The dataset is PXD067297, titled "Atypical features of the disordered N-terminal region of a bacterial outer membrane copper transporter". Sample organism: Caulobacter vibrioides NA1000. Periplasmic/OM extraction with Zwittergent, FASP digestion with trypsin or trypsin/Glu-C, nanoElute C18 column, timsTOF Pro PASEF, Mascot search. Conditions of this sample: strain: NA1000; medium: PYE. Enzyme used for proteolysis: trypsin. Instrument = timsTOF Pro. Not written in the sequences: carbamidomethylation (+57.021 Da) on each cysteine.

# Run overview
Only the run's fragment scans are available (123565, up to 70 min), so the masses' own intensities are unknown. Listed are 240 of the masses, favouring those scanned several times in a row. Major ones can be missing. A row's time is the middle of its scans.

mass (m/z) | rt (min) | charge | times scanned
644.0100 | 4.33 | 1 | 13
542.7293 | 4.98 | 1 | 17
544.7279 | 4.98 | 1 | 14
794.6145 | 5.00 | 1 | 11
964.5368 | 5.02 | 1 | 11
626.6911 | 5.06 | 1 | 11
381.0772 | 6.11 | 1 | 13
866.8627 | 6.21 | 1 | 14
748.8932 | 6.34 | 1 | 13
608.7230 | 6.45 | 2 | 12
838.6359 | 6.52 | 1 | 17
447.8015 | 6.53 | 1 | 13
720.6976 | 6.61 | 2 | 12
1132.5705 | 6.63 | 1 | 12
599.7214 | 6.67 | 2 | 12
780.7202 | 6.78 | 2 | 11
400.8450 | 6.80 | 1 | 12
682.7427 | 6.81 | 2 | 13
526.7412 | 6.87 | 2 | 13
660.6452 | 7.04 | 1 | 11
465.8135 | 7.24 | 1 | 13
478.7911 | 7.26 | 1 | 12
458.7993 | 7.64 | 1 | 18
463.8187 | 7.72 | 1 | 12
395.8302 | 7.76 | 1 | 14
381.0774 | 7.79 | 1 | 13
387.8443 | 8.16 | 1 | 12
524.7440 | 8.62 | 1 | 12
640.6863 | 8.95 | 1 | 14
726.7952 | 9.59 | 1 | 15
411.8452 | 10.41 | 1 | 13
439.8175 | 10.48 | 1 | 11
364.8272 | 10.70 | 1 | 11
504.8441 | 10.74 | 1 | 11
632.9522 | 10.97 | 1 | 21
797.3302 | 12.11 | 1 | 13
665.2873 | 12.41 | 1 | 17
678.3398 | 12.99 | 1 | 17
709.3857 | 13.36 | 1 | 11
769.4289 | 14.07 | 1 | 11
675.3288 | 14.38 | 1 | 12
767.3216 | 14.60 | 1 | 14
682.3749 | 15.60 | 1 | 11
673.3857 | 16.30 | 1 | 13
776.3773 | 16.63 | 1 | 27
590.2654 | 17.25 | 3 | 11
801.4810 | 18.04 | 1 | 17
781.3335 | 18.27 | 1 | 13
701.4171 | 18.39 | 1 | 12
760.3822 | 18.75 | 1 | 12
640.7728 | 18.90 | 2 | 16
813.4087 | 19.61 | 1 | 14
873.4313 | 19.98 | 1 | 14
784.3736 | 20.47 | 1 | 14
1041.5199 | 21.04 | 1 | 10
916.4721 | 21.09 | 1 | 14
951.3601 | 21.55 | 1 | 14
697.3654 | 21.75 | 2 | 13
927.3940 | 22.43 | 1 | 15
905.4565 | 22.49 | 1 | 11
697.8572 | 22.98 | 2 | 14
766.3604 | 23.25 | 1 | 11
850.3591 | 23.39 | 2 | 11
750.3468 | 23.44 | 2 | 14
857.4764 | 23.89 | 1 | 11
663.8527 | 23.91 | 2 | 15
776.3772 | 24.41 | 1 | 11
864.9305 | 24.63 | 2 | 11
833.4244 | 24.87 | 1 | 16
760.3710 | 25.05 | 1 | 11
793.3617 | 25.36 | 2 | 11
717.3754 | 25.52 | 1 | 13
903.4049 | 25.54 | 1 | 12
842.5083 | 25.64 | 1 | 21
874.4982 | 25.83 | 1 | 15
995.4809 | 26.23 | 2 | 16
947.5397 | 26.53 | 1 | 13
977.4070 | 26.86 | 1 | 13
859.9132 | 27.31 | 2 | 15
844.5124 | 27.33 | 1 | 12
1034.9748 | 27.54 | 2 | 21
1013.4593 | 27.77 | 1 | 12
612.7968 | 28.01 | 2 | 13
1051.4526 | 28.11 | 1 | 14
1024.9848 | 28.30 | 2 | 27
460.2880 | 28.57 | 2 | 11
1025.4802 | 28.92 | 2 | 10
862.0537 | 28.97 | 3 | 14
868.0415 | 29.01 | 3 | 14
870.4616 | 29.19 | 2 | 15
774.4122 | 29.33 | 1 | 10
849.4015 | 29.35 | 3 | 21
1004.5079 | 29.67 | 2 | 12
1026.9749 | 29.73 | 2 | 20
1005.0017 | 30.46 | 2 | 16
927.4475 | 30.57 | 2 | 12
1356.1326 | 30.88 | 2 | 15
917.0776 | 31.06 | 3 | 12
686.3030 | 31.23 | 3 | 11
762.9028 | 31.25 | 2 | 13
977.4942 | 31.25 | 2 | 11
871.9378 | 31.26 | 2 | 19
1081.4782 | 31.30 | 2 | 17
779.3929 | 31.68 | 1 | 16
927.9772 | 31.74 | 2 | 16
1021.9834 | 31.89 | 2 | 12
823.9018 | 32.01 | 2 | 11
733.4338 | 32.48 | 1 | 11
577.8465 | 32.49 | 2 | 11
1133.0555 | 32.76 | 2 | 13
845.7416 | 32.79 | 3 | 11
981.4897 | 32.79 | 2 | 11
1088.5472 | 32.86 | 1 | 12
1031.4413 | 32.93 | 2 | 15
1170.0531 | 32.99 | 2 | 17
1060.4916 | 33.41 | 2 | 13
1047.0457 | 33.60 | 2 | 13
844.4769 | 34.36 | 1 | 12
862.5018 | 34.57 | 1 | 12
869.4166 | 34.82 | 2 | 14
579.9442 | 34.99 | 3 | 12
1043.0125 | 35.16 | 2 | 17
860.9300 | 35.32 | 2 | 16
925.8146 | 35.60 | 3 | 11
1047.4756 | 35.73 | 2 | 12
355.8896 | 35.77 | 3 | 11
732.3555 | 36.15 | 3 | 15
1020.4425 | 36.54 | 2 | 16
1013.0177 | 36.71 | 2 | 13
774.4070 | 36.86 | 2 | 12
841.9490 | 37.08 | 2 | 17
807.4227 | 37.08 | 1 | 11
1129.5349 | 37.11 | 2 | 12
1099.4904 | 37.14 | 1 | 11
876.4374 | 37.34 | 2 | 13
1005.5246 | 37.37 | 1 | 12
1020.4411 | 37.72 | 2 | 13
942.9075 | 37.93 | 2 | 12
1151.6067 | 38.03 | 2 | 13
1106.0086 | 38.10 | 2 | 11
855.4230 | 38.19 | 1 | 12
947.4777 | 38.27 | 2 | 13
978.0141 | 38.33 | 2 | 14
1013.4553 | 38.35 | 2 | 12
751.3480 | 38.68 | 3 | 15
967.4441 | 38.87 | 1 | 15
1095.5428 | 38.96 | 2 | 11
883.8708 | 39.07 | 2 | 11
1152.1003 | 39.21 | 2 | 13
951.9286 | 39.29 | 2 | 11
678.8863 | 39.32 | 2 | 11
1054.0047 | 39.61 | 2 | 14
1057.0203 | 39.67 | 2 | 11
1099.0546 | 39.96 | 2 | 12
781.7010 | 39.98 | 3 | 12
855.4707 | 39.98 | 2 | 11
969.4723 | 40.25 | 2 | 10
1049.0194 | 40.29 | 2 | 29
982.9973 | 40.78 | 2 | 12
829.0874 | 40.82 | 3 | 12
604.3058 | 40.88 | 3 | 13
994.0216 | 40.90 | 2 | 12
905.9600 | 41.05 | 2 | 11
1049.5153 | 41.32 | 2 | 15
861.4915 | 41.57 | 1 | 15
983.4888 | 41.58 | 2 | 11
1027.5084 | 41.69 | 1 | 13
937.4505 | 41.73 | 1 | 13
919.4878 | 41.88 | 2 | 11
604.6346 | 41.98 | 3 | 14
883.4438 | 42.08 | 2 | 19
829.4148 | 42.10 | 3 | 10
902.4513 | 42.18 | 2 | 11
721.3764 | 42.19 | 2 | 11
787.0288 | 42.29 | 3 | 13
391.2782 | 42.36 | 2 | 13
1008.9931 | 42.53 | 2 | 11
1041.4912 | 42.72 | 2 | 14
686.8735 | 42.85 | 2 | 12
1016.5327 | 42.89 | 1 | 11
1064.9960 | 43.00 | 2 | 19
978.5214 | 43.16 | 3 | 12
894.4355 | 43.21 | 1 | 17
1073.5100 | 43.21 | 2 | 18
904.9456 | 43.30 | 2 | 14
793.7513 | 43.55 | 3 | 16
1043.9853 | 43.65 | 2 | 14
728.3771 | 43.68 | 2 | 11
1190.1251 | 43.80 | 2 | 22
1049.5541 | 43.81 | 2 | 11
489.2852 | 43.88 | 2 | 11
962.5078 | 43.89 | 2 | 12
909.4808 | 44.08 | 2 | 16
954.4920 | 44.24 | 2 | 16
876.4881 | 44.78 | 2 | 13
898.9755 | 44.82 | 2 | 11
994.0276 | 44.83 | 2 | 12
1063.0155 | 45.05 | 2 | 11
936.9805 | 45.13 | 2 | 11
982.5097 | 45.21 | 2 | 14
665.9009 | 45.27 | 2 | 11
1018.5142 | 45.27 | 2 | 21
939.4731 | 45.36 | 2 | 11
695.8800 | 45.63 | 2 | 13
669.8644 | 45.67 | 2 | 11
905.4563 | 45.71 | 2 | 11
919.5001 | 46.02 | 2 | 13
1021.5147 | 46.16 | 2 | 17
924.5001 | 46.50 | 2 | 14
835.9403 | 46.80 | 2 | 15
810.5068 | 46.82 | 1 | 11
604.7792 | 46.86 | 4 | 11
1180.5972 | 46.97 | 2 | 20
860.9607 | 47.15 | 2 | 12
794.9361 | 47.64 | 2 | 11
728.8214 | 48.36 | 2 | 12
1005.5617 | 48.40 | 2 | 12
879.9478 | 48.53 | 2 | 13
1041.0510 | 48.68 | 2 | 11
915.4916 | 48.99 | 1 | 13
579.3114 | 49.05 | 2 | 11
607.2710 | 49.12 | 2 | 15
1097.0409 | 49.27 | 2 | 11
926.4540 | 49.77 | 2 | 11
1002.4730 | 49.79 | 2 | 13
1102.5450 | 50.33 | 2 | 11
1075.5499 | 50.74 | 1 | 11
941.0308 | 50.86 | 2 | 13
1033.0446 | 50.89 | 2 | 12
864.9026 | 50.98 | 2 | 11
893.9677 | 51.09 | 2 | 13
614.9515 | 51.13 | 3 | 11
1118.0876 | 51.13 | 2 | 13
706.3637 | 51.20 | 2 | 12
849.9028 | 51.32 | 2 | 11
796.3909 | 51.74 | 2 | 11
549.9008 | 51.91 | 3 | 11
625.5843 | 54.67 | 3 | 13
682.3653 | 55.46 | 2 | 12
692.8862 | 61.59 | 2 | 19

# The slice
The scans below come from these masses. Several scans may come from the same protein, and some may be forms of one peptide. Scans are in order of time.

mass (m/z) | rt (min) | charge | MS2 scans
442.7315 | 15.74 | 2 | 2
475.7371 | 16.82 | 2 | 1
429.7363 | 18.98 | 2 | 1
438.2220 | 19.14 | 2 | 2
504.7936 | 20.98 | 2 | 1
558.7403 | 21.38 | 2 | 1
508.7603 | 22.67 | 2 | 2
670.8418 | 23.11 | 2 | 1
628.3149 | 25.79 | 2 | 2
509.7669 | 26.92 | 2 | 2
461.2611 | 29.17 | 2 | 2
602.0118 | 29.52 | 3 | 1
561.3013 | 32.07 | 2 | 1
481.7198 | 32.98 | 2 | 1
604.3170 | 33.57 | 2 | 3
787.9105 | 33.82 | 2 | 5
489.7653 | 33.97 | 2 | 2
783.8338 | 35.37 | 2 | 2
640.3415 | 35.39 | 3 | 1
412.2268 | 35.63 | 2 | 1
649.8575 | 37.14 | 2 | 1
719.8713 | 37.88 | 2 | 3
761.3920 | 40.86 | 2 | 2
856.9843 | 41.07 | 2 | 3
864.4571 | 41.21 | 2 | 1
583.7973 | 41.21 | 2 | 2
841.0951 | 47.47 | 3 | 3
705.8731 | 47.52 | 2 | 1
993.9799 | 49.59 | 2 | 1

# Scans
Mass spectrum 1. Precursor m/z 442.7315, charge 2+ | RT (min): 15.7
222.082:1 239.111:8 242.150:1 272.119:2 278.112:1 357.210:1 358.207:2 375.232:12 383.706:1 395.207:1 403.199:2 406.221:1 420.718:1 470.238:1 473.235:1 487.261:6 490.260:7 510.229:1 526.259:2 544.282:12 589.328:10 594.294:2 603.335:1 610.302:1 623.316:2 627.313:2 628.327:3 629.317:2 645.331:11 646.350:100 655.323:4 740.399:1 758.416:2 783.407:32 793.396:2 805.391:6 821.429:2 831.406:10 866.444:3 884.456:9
Fragment assignments: b2 239.111 | y3-17 358.207 | y3 375.232 | b4 395.207 | y4-17 473.235 | y4 490.260 | b5 510.229 | y5 589.328 | b6 623.316 | y6-17 629.317 | y6 646.350 | y7 783.407 | precursor 884.456
Hits:
1) THGVDLSR | 0.99
Protein: N-acyl-D-glucosamine 2-epimerase (CCNA_03732, A0A0H3CCZ1)

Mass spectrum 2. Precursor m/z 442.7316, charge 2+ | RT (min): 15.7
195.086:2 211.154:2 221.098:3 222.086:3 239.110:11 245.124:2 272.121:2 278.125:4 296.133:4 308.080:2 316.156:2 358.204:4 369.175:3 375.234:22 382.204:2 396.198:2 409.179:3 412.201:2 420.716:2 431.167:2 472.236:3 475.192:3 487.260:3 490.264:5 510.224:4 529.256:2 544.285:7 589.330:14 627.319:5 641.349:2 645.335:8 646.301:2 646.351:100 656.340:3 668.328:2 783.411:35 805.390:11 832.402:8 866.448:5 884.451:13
The same precursor as scan 1 and at about the same time. Shared peaks include scan 1's b2, b5, y3, y4, y5, y6 and y7.
Fragment assignments: HG internal 195.086 | b2 239.110 | y2-17 245.124 | GVD internal 272.121 | b3-18 278.125 | b3 296.133 | y3-17 358.204 | y3 375.234 | HGVD internal 409.179 | y4 490.264 | b5 510.224 | y5 589.330 | y6 646.351 | y7 783.411 | precursor 884.451
Hits:
1) THGVDLSR | 0.99
Protein: N-acyl-D-glucosamine 2-epimerase (CCNA_03732, A0A0H3CCZ1)

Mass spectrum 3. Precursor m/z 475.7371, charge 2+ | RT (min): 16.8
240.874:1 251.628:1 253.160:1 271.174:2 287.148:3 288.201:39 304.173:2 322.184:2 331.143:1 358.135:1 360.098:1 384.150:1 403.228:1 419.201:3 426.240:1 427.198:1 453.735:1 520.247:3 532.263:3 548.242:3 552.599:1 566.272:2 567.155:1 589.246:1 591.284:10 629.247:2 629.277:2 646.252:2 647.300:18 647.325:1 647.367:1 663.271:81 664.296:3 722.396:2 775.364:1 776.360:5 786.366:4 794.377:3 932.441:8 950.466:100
Fragment assignments: y2-17 271.174 | b2-17 287.148 | y2 288.201 | b2 304.173 | y3 403.228 | b3 419.201 | a4 520.247 | y4 532.263 | b4 548.242 | y5-18 629.277 | b5-17 646.252 | y5 647.300 | b5 663.271 | b6 776.360 | y6-17 786.366 | precursor 950.466
Hits:
1) FRDEDLR | 0.98
Protein: Aspartate--tRNA(Asp/Asn) ligase (aspS, Q9A734)

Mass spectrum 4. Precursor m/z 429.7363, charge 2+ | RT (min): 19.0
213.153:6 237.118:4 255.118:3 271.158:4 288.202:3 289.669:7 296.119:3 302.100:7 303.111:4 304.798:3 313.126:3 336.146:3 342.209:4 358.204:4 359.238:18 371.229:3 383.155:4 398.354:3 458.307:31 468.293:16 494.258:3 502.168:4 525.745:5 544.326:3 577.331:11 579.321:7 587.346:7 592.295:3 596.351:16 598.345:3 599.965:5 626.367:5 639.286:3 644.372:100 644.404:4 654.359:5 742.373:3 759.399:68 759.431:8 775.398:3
Fragment assignments: DGE internal 302.100 | y3-17 342.209 | y3 359.238 | b4-18 383.155 | y4 458.307 | y5 587.346 | y6-18 626.367 | y6 644.372 | y7-17 742.373 | y7 759.399
Hits:
1) VDGEVIAR | 0.99
Protein: Aspartate--tRNA(Asp/Asn) ligase (aspS, Q9A734)

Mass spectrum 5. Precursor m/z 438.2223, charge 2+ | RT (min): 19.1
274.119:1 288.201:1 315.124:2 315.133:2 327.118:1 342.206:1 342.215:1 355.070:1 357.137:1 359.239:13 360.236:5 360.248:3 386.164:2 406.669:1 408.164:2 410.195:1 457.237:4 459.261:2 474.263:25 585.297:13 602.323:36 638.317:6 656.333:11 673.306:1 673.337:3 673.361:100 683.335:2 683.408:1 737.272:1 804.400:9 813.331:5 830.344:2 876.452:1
Fragment assignments: b3 274.119 | y2 288.201 | y3-17 342.215 | y3 359.239 | AQDA internal 386.164 | y4-17 457.237 | y4 474.263 | y5-17 585.297 | y5 602.323 | y6-17 656.333 | y6 673.361 | y7 804.400
Hits:
1) AMAQDALR | 0.99
Protein: Adapter for ClpXP proteolysis of tmRNA-tagged proteins SspB (sspB, A0A0H3C8F2)

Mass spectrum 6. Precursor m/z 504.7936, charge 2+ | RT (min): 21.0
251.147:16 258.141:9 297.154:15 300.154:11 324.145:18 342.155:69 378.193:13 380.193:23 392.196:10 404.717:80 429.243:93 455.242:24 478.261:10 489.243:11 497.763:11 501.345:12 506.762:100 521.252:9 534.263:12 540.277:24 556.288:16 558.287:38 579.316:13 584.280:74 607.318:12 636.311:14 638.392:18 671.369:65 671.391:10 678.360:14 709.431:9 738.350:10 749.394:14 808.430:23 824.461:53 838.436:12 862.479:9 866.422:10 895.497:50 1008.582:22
Fragment assignments: b3 300.154 | y5 501.345 | b6 607.318 | y6 638.392 | b7 678.360 | y7 709.431 | b8 749.394 | y8 824.461 | b9 862.479 | y9 895.497 | precursor 1008.582
Hits:
1) LADAHVAALK | 0.99
Protein: UDP-glucose 4-epimerase (CCNA_00090, A0A0H3C4G6)

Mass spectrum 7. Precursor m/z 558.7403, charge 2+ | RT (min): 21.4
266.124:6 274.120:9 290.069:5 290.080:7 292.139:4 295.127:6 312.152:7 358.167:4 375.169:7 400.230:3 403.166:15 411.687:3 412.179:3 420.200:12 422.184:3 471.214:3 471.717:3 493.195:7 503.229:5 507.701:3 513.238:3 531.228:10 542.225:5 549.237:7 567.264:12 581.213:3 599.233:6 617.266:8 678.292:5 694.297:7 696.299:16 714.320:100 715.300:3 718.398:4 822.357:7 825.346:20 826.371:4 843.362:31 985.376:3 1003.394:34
Fragment assignments: HQ internal 266.124 | b2 274.120 | CE internal 290.080 | PGH internal 292.139 | y2 295.127 | a3 375.169 | b3 403.166 | b7^2+ 411.687 | PGHQ internal 420.200 | y7^2+ 422.184 | y8-18^2+ 493.195 | PGHQF internal 567.264 | y5 617.266 | b6 694.297 | y6 714.320 | b7 822.357 | y7-18 825.346 | y7 843.362 | y8-18 985.376 | y8 1003.394
Hits:
1) ICEPGHQFE | 0.99
Protein: N-acyl-D-glucosamine 2-epimerase (CCNA_03732, A0A0H3CCZ1)

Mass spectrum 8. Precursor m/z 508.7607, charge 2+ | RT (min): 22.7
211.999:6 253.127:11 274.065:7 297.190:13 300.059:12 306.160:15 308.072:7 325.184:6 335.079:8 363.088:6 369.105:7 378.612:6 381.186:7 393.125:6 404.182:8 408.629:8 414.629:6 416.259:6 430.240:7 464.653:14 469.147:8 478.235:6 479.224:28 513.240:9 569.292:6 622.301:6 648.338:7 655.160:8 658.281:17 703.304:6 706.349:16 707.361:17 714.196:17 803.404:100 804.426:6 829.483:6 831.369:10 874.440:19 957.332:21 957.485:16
Fragment assignments: y2 253.127 | PGGL internal 325.184 | y4 479.224 | y7 706.349 | y8 803.404 | y9 874.440
Hits:
1) AAAPGGLPEPH | 0.99
Protein: Adapter for ClpXP proteolysis of tmRNA-tagged proteins SspB (sspB, A0A0H3C8F2)

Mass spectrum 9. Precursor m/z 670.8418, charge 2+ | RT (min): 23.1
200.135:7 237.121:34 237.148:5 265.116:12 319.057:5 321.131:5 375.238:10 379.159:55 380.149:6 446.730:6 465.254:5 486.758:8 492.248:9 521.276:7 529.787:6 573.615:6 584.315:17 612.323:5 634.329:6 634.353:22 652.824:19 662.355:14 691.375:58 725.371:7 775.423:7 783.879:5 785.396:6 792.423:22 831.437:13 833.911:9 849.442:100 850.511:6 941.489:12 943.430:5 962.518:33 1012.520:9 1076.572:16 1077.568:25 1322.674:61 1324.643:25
Fragment assignments: a2 237.121 | b2 265.116 | y3 375.238 | b3 379.159 | b4 492.248 | y11-18^2+ 529.787 | y6 634.353 | y7 691.375 | y8 792.423 | y9-18 831.437 | y9 849.442 | y10 962.518 | y11 1076.572
Hits:
1) TYNLGTGTGTTVR | 0.99
Protein: UDP-glucose 4-epimerase (CCNA_00090, A0A0H3C4G6)

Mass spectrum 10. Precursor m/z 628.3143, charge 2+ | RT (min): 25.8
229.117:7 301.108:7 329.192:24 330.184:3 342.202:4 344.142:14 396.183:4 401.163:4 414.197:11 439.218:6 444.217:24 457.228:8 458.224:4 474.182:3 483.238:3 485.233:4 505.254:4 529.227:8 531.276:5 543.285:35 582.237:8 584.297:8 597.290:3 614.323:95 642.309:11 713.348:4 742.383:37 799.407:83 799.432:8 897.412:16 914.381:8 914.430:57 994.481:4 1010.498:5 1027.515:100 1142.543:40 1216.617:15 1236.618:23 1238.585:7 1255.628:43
Fragment assignments: b2 229.117 | y3 329.192 | b3 342.202 | DLD internal 344.142 | DLDG internal 401.163 | LDGQ internal 414.197 | b4-18 439.218 | y4 444.217 | b4 457.228 | y10-18^2+ 505.254 | y5 543.285 | y6-17 597.290 | y6 614.323 | b6 642.309 | b7 713.348 | y7 742.383 | y8 799.407 | y9-17 897.412 | y9 914.430 | y10-17 1010.498 | y10 1027.515 | y11 1142.543 | precursor 1255.628
Hits:
1) IDLDGQAVDGPR | 0.99
Protein: N-acyl-D-glucosamine 2-epimerase (CCNA_03732, A0A0H3CCZ1)

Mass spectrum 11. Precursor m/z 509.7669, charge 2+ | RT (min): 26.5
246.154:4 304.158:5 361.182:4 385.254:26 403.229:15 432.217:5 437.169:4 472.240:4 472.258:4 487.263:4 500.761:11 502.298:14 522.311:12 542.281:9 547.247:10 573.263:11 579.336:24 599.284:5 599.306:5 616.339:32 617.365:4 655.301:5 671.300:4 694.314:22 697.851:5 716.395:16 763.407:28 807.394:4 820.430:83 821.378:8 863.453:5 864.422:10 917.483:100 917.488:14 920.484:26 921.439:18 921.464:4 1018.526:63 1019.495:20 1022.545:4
Fragment assignments: y2 304.158 | y3 403.229 | precursor-18^2+ 500.761 | y4 502.298 | b6-17 599.284 | y5 616.339 | y6 763.407 | y7 820.430 | y8 917.483 | precursor 1018.526
Hits:
1) TPGFNVVER | 0.99
Protein: Aspartate--tRNA(Asp/Asn) ligase (aspS, Q9A734)

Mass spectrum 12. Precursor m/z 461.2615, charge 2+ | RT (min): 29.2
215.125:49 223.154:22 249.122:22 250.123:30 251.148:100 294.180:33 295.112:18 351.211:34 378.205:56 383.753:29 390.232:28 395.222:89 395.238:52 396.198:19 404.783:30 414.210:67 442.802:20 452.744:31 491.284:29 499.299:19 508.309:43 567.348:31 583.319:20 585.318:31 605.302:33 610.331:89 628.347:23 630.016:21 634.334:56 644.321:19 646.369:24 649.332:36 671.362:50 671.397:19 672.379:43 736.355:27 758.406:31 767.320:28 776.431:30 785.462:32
Fragment assignments: a2 223.154 | TF internal 249.122 | b2 251.148 | y2 294.180 | y3-17 378.205 | y3 395.222 | b3-18 396.198 | b3 414.210 | precursor-17^2+ 452.744 | y4-17 491.284 | y4 508.309 | b5-18 610.331 | b5 628.347 | y5 671.362
Hits:
1) HLYITFK | 0.90
Protein: Adapter for ClpXP proteolysis of tmRNA-tagged proteins SspB (sspB, A0A0H3C8F2)

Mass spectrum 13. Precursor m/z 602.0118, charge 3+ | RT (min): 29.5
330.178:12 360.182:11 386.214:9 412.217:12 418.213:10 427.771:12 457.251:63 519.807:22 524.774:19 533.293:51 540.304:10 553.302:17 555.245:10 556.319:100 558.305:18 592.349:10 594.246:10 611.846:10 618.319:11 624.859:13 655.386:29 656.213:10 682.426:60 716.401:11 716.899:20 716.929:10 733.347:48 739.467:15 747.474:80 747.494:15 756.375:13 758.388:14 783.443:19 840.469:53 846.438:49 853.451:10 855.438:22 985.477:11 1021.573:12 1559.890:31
Fragment assignments: y3 386.214 | y8-17^2+ 412.217 | y4 457.251 | y10-17^2+ 524.774 | y10^2+ 533.293 | y5 556.319 | b12^2+ 624.859 | y6 655.386 | b6 682.426 | y14^2+ 716.401 | y7 783.443 | y8 840.469 | b10 1021.573 | y15 1559.890
Hits:
1) MLKPLVGPQGQVVANPR | 0.99
Protein: Type II secretion pathway protein D (pulD, A0A0H3C3Y1)

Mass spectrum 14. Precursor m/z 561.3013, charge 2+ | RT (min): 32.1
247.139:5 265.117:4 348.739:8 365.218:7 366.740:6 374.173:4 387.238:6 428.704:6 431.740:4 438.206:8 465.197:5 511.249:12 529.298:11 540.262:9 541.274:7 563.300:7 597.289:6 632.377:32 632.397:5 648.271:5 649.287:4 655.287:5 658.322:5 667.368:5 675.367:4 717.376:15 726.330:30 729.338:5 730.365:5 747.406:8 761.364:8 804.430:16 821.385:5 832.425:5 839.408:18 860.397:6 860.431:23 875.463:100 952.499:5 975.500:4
Fragment assignments: y3 365.218 | y6 632.377 | b7 658.322 | y7 747.406 | y8 804.430 | y9 875.463 | b10 975.500
Hits:
1) FVAGDPAVFAK | 0.99
Protein: Aspartate--tRNA(Asp/Asn) ligase (aspS, Q9A734)

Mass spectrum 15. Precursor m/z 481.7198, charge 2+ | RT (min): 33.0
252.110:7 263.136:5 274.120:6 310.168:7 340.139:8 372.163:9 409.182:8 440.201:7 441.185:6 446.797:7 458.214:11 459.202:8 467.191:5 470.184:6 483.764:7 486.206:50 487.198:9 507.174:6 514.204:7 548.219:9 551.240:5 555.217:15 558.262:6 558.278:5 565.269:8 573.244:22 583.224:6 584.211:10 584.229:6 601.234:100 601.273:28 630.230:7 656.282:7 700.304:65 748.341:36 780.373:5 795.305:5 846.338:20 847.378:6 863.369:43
Fragment assignments: y2 263.136 | FSHN internal 486.206 | y5 601.273 | b6 700.304 | y6 748.341 | y7-17 846.338 | y7 863.369
Hits:
1) VDFSHNPF | 0.98
Protein: Aspartate--tRNA(Asp/Asn) ligase (aspS, Q9A734)

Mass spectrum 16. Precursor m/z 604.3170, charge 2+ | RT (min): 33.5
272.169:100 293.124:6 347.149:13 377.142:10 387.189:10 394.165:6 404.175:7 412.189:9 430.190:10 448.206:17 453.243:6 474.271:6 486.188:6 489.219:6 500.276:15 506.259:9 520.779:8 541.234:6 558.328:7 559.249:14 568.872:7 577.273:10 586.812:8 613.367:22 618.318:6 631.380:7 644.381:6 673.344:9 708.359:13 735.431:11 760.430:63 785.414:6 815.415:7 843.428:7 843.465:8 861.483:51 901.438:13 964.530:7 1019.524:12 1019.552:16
Fragment assignments: y2 272.169 | b4 347.149 | b5-18 430.190 | b5 448.206 | y4 500.276 | b6-18 577.273 | y5 613.367 | b7 708.359 | y6 760.430 | y7-18 843.465 | y7 861.483 | y9 1019.552
Hits:
1) STGTTFIIDPR | 0.99
Protein: Type II secretion pathway protein D (pulD, A0A0H3C3Y1)

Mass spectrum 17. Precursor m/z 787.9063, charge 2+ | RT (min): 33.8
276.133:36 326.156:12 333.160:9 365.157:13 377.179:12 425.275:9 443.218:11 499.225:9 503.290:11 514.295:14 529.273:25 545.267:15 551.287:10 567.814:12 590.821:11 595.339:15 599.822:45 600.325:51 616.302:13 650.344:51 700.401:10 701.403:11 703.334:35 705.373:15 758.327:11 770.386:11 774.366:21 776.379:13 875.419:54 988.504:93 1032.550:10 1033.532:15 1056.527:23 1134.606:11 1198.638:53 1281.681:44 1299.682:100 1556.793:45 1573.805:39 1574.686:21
Fragment assignments: b2 276.133 | b3 377.179 | TPIL internal 425.275 | y5 529.273 | y12-18^2+ 590.821 | y12^2+ 599.822 | y12^2+ M+1 600.325 | y6 616.302 | y13^2+ 650.344 | b6 700.401 | y7 703.334 | y14-18^2+ 705.373 | y8 774.366 | y9 875.419 | y10 988.504 | y12 1198.638 | y13-18 1281.681 | y13 1299.682
Hits:
1) FQTPILTASSPEGAR | 0.99
Protein: Aspartate--tRNA(Asp/Asn) ligase (aspS, Q9A734)

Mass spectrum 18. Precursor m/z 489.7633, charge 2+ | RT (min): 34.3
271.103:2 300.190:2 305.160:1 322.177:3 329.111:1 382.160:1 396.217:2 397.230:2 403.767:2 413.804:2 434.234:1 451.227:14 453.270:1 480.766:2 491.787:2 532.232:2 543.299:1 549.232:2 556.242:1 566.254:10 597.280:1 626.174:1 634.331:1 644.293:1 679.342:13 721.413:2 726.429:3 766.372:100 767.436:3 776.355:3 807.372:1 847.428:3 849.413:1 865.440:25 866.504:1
Fragment assignments: b3 300.190 | y2-17 305.160 | y3 451.227 | precursor-18^2+ 480.766 | y4-17 549.232 | y4 566.254 | y5 679.342 | y6 766.372 | y7-18 847.428 | y7 865.440
Hits:
1) IVSLDQ[+0.9840]FR | 0.99
Protein: Adapter for ClpXP proteolysis of tmRNA-tagged proteins SspB (sspB, A0A0H3C8F2)

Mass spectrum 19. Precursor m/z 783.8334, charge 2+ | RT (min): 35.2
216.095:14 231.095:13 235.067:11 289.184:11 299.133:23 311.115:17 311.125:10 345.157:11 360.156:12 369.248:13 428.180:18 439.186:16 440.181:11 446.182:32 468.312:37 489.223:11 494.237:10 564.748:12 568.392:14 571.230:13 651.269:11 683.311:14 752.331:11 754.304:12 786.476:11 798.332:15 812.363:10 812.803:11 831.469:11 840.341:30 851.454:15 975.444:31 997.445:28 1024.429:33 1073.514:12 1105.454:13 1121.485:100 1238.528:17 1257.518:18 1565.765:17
Fragment assignments: b2 216.095 | TE internal 231.095 | b3-18 299.133 | y2 311.125 | DLM internal 360.156 | b4-18 428.180 | y3 439.186 | b4 446.182 | y5 683.311 | y6 798.332 | b9 997.445 | y8 1024.429 | y9 1121.485 | b11-18 1238.528
Hits:
1) SQTEPPEDLMQYE | 0.99
Protein: Adapter for ClpXP proteolysis of tmRNA-tagged proteins SspB (sspB, A0A0H3C8F2)

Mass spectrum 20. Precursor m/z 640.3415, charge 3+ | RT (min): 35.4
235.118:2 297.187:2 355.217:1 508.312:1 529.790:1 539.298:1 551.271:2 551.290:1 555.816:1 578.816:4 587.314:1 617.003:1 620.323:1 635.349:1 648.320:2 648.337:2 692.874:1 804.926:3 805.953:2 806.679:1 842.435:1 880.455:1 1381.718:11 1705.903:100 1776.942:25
Relative to scan 8, the neutral mass is about 902.50 Da heavier. Shifted by that mass: that scan's y4 to 1381.718 (y11 here), y8 to 1705.903 (y15 here), y9 to 1776.942 (y16 here).
Fragment assignments: PH internal 235.118 | y4 508.312 | y8^2+ 529.790 | HHLY internal 551.271 | b8 635.349 | PHHLY internal 648.320 | y14^2+ 804.926 | y16-17^2+ 880.455 | y11 1381.718 | y15 1705.903 | y16 1776.942
Hits:
1) AAAPGGLPEPHHLYITFK | 0.90
Protein: Adapter for ClpXP proteolysis of tmRNA-tagged proteins SspB (sspB, A0A0H3C8F2)

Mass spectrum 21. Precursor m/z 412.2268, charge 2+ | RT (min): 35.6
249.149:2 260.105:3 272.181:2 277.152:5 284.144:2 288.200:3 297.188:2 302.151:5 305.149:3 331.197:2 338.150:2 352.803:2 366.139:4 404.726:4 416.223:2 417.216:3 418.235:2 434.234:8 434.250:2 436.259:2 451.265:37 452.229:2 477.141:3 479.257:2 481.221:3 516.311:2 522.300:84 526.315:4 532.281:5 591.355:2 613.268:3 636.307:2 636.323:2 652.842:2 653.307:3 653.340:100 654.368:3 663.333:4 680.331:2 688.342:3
Fragment assignments: YL internal 277.152 | b3-18 284.144 | y2 288.200 | b3 302.151 | y3-17 434.234 | y3 451.265 | y4 522.300 | y5-17 636.307 | y5 653.340
Hits:
1) GLMAYLR | 0.95
Protein: N-acyl-D-glucosamine 2-epimerase (CCNA_03732, A0A0H3CCZ1)

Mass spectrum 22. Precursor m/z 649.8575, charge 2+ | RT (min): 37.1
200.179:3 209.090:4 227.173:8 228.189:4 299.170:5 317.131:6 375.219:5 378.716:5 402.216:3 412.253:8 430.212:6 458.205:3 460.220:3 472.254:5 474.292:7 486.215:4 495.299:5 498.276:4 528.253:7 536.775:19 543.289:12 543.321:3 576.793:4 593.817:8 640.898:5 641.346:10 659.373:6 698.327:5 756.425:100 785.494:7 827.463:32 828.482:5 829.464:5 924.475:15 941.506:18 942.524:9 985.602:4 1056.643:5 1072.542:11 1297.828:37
Fragment assignments: b2 227.173 | y3 375.219 | y7^2+ 378.716 | LMNA internal 430.212 | b4 472.254 | y4 474.292 | y10-17^2+ 528.253 | y10^2+ 536.775 | b5 543.289 | precursor-17^2+ 641.346 | y6 659.373 | y7 756.425 | y8 827.463 | y9-17 924.475 | y9 941.506 | y10 1072.542
Hits:
1) LLMNAPANVLDK | 0.99
Protein: Aspartate--tRNA(Asp/Asn) ligase (aspS, Q9A734)

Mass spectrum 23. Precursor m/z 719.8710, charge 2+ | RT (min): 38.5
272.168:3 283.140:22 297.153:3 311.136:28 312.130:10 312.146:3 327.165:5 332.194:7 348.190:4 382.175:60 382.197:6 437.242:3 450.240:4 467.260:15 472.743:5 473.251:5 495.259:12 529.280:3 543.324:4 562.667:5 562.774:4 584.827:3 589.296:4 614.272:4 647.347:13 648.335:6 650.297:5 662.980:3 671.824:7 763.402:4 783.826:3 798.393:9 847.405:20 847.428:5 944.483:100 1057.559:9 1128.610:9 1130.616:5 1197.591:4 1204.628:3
Fragment assignments: a2 283.140 | APQ internal 297.153 | b2 311.136 | YAL internal 348.190 | b3 382.175 | a4 467.260 | y8^2+ 472.743 | b4 495.259 | y9^2+ 529.280 | y5 647.347 | y7 847.428 | y8 944.483 | y9 1057.559 | y10 1128.610
Hits:
1) FYALPQ[+0.9840]APQQFK | 0.65
2) FYALPQAPQ[+0.9840]QFK | 0.10
3) FYALPQAPQQ[+0.9840]FK | 0.05
Too few site-determining ions to place the modification firmly.
Protein: Aspartate--tRNA(Asp/Asn) ligase (aspS, Q9A734)

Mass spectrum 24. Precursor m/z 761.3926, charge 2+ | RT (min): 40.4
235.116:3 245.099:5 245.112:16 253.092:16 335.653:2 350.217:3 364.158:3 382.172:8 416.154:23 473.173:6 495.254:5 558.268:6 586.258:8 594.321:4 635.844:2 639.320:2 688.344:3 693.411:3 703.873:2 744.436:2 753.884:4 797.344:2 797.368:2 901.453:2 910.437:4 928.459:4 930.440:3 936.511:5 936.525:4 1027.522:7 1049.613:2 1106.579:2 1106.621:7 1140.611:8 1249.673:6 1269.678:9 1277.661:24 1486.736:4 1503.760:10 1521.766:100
Fragment assignments: HP internal 235.116 | y2 245.112 | b2 253.092 | VLH internal 350.217 | y3-18 364.158 | y3 382.172 | b3 416.154 | b4 473.173 | y4 495.254 | a5 558.268 | b5 586.258 | y5 594.321 | y12^2+ 703.873 | b7-18 797.368 | b8-18 910.437 | b8 928.459 | y8 936.511 | b9 1027.522 | y10 1106.621 | b10 1140.611 | y11 1269.678 | b11 1277.661 | precursor 1521.766
Hits:
1) DHYGLTQLVLHPE | 0.99
Protein: Aspartate--tRNA(Asp/Asn) ligase (aspS, Q9A734)

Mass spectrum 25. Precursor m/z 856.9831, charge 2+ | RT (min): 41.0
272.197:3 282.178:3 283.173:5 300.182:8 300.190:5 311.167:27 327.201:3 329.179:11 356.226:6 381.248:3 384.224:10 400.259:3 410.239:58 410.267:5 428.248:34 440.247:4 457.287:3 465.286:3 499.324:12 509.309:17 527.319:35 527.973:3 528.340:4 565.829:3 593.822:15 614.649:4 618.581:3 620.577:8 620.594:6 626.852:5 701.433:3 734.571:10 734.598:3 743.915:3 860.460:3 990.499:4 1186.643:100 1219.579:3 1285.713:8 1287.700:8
Fragment assignments: VTV internal 300.190 | b4-18 311.167 | b4 329.179 | a5 400.259 | b5-18 410.239 | b5 428.248 | a6 499.324 | b6-18 509.309 | b6 527.319 | y11^2+ 593.822 | y6 701.433 | y11 1186.643 | y12 1285.713
Hits:
1) GAVTVVPVDSSNSVLLR | 0.90
Protein: Type II secretion pathway protein D (pulD, A0A0H3C3Y1)

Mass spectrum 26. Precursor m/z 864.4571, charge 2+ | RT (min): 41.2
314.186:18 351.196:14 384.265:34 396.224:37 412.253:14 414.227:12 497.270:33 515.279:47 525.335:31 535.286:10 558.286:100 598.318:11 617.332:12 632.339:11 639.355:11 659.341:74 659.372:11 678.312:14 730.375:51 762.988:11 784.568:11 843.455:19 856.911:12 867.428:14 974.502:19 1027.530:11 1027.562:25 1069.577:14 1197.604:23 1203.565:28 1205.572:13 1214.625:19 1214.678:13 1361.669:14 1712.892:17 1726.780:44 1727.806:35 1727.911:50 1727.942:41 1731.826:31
Fragment assignments: b4 412.253 | b5 525.335 | y6 558.286 | y7 659.341 | y8 730.375 | y9 843.455 | b8-18 867.428 | y10 974.502 | b10 1069.577 | y12 1203.565
Hits:
1) IAQVLNDMLATPGAEGK | 0.90
Protein: Type II secretion pathway protein D (pulD, A0A0H3C3Y1)

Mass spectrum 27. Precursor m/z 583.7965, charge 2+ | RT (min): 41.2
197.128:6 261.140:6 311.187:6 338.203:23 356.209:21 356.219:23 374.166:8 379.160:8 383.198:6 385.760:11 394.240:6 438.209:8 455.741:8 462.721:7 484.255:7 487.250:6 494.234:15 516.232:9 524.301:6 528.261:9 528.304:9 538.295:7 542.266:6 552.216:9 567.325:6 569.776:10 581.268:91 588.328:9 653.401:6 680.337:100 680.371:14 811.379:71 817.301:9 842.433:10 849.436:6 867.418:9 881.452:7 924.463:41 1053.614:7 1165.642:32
Fragment assignments: b3-18 338.203 | b3 356.219 | y4 494.234 | y5 581.268 | y6 680.337 | y7 811.379 | y8 924.463
Hits:
1) Q[+0.9840]LLMVSGFDR | 0.98
Protein: Aspartate--tRNA(Asp/Asn) ligase (aspS, Q9A734)

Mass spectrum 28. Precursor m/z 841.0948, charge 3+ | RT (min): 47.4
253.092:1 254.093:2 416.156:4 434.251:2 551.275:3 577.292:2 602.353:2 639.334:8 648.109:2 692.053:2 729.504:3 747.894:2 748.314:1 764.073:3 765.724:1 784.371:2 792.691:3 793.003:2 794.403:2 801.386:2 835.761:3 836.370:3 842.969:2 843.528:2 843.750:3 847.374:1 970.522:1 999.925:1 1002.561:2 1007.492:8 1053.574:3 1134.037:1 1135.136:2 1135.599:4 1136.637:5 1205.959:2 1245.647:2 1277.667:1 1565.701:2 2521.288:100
Relative to scan 24, the neutral mass is about 999.49 Da heavier. Recurring here: scan 24's b2, b3 and b11.
Fragment assignments: b2 253.092 | b3 416.156 | b11^2+ 639.334 | y13^2+ 747.894 | b14-17^2+ 794.403 | y19^2+ 1053.574 | b11 1277.667 | precursor 2521.288
Hits:
1) DHYGLTQLVLHPETPGFNVVER | 0.60
Protein: Aspartate--tRNA(Asp/Asn) ligase (aspS, Q9A734), if the peptide is right

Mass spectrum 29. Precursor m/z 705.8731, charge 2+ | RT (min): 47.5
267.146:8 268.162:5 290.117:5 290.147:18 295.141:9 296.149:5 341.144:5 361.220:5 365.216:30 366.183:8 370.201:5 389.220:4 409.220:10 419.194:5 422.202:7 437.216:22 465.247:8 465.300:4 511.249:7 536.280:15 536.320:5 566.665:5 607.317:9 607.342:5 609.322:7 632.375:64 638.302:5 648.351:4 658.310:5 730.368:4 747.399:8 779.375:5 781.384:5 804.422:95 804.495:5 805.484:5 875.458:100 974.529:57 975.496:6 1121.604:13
Against scan 14, this peptide measures about 289.14 Da heavier. Shared peaks include scan 14's y3, y6, y7, y8 and y9.
Fragment assignments: FF-28 internal 267.146 | PAV internal 268.162 | b3 290.147 | FF internal 295.141 | AGDP internal 341.144 | y3 365.216 | AVFA internal 389.220 | a4 409.220 | b4 437.216 | AFFV internal 465.247 | b5 536.280 | b6 607.317 | y6 632.375 | y7-17 730.368 | y7 747.399 | b8 779.375 | y8 804.422 | y9 875.458 | y10 974.529 | y11 1121.604
Hits:
1) AAFFVAGDPAVFAK | 0.99
Protein: Aspartate--tRNA(Asp/Asn) ligase (aspS, Q9A734)

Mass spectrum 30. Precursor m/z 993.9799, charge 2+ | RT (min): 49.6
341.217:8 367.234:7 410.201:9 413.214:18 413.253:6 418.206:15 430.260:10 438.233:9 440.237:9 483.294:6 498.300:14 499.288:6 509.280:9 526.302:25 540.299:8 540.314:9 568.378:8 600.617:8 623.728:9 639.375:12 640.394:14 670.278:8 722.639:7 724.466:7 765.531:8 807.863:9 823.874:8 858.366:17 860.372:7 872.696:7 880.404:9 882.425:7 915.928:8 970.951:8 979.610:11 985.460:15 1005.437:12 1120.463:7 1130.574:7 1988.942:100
Fragment assignments: b4 341.217 | y4 418.206 | b5-17 438.233 | a6 498.300 | b6-17 509.280 | b6 526.302 | b7 639.375 | y6 670.278 | y15^2+ 823.874 | y8 858.366 | y16^2+ 880.404 | y17^2+ 915.928 | precursor-17^2+ 985.460 | y9 1005.437 | y10 1120.463
Hits:
1) GVAINALLDDFSTHDDGAR | 0.99
Protein: N-acyl-D-glucosamine 2-epimerase (CCNA_03732, A0A0H3CCZ1)

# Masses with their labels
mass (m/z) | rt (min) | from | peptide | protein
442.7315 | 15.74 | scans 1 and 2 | THGVDLSR | N-acyl-D-glucosamine 2-epimerase (A0A0H3CCZ1)
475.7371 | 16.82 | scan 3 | FRDEDLR | aspS
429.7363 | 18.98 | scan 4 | VDGEVIAR | aspS
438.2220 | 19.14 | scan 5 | AMAQDALR | sspB
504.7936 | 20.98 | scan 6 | LADAHVAALK | UDP-glucose 4-epimerase (A0A0H3C4G6)
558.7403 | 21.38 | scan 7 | ICEPGHQFE | N-acyl-D-glucosamine 2-epimerase (A0A0H3CCZ1)
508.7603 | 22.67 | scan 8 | AAAPGGLPEPH | sspB
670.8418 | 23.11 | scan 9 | TYNLGTGTGTTVR | UDP-glucose 4-epimerase (A0A0H3C4G6)
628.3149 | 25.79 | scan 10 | IDLDGQAVDGPR | N-acyl-D-glucosamine 2-epimerase (A0A0H3CCZ1)
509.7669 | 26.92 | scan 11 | TPGFNVVER | aspS
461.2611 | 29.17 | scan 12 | HLYITFK | sspB
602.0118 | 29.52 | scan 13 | MLKPLVGPQGQVVANPR | pulD
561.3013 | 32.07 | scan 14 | FVAGDPAVFAK | aspS
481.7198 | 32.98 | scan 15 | VDFSHNPF | aspS
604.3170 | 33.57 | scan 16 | STGTTFIIDPR | pulD
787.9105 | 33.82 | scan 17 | FQTPILTASSPEGAR | aspS
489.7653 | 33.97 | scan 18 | IVSLDQ[+0.9840]FR | sspB
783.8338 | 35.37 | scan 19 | SQTEPPEDLMQYE | sspB
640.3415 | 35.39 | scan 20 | AAAPGGLPEPHHLYITFK | sspB
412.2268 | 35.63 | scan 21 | GLMAYLR | N-acyl-D-glucosamine 2-epimerase (A0A0H3CCZ1)
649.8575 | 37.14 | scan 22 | LLMNAPANVLDK | aspS
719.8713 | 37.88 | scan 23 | FYALPQ[+0.9840]APQQFK (site uncertain) | aspS
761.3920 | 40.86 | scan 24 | DHYGLTQLVLHPE | aspS
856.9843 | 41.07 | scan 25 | GAVTVVPVDSSNSVLLR | pulD
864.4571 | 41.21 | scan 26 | IAQVLNDMLATPGAEGK | pulD
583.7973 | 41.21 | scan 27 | Q[+0.9840]LLMVSGFDR | aspS
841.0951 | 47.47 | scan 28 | DHYGLTQLVLHPETPGFNVVER (uncertain) | aspS, if the peptide is right
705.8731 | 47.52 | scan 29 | AAFFVAGDPAVFAK | aspS
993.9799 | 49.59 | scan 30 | GVAINALLDDFSTHDDGAR | N-acyl-D-glucosamine 2-epimerase (A0A0H3CCZ1)

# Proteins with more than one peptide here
- Scans 1, 2, 7, 10, 21 and 30: 5 peptides of N-acyl-D-glucosamine 2-epimerase (CCNA_03732, A0A0H3CCZ1). These scans cover residues 43-54, 238-246, 276-302 and 335-341 of its 386 residues.
- Scans 3, 4, 11, 14, 15, 17, 22, 23, 24, 27 and 29: 11 peptides of Aspartate--tRNA(Asp/Asn) ligase (aspS, Q9A734). These scans cover residues 43-64, 73-80, 164-178, 191-212, 220-226, 410-423, 464-471 and 583-594 of its 609 residues. Scan 28 may belong here too.
- Scans 5, 8, 12, 18, 19 and 20: 6 peptides of Adapter for ClpXP proteolysis of tmRNA-tagged proteins SspB (sspB, A0A0H3C8F2). These scans cover residues 2-22, 32-49 and 153-160 of its 162 residues.
- Scans 6 and 9: 2 peptides of UDP-glucose 4-epimerase (CCNA_00090, A0A0H3C4G6). These scans cover residues 229-238 and 248-260 of its 327 residues.
- Scans 13, 16, 25 and 26: 4 peptides of Type II secretion pathway protein D (pulD, A0A0H3C3Y1). These scans cover residues 54-64, 142-158, 201-217 and 221-237 of its 687 residues.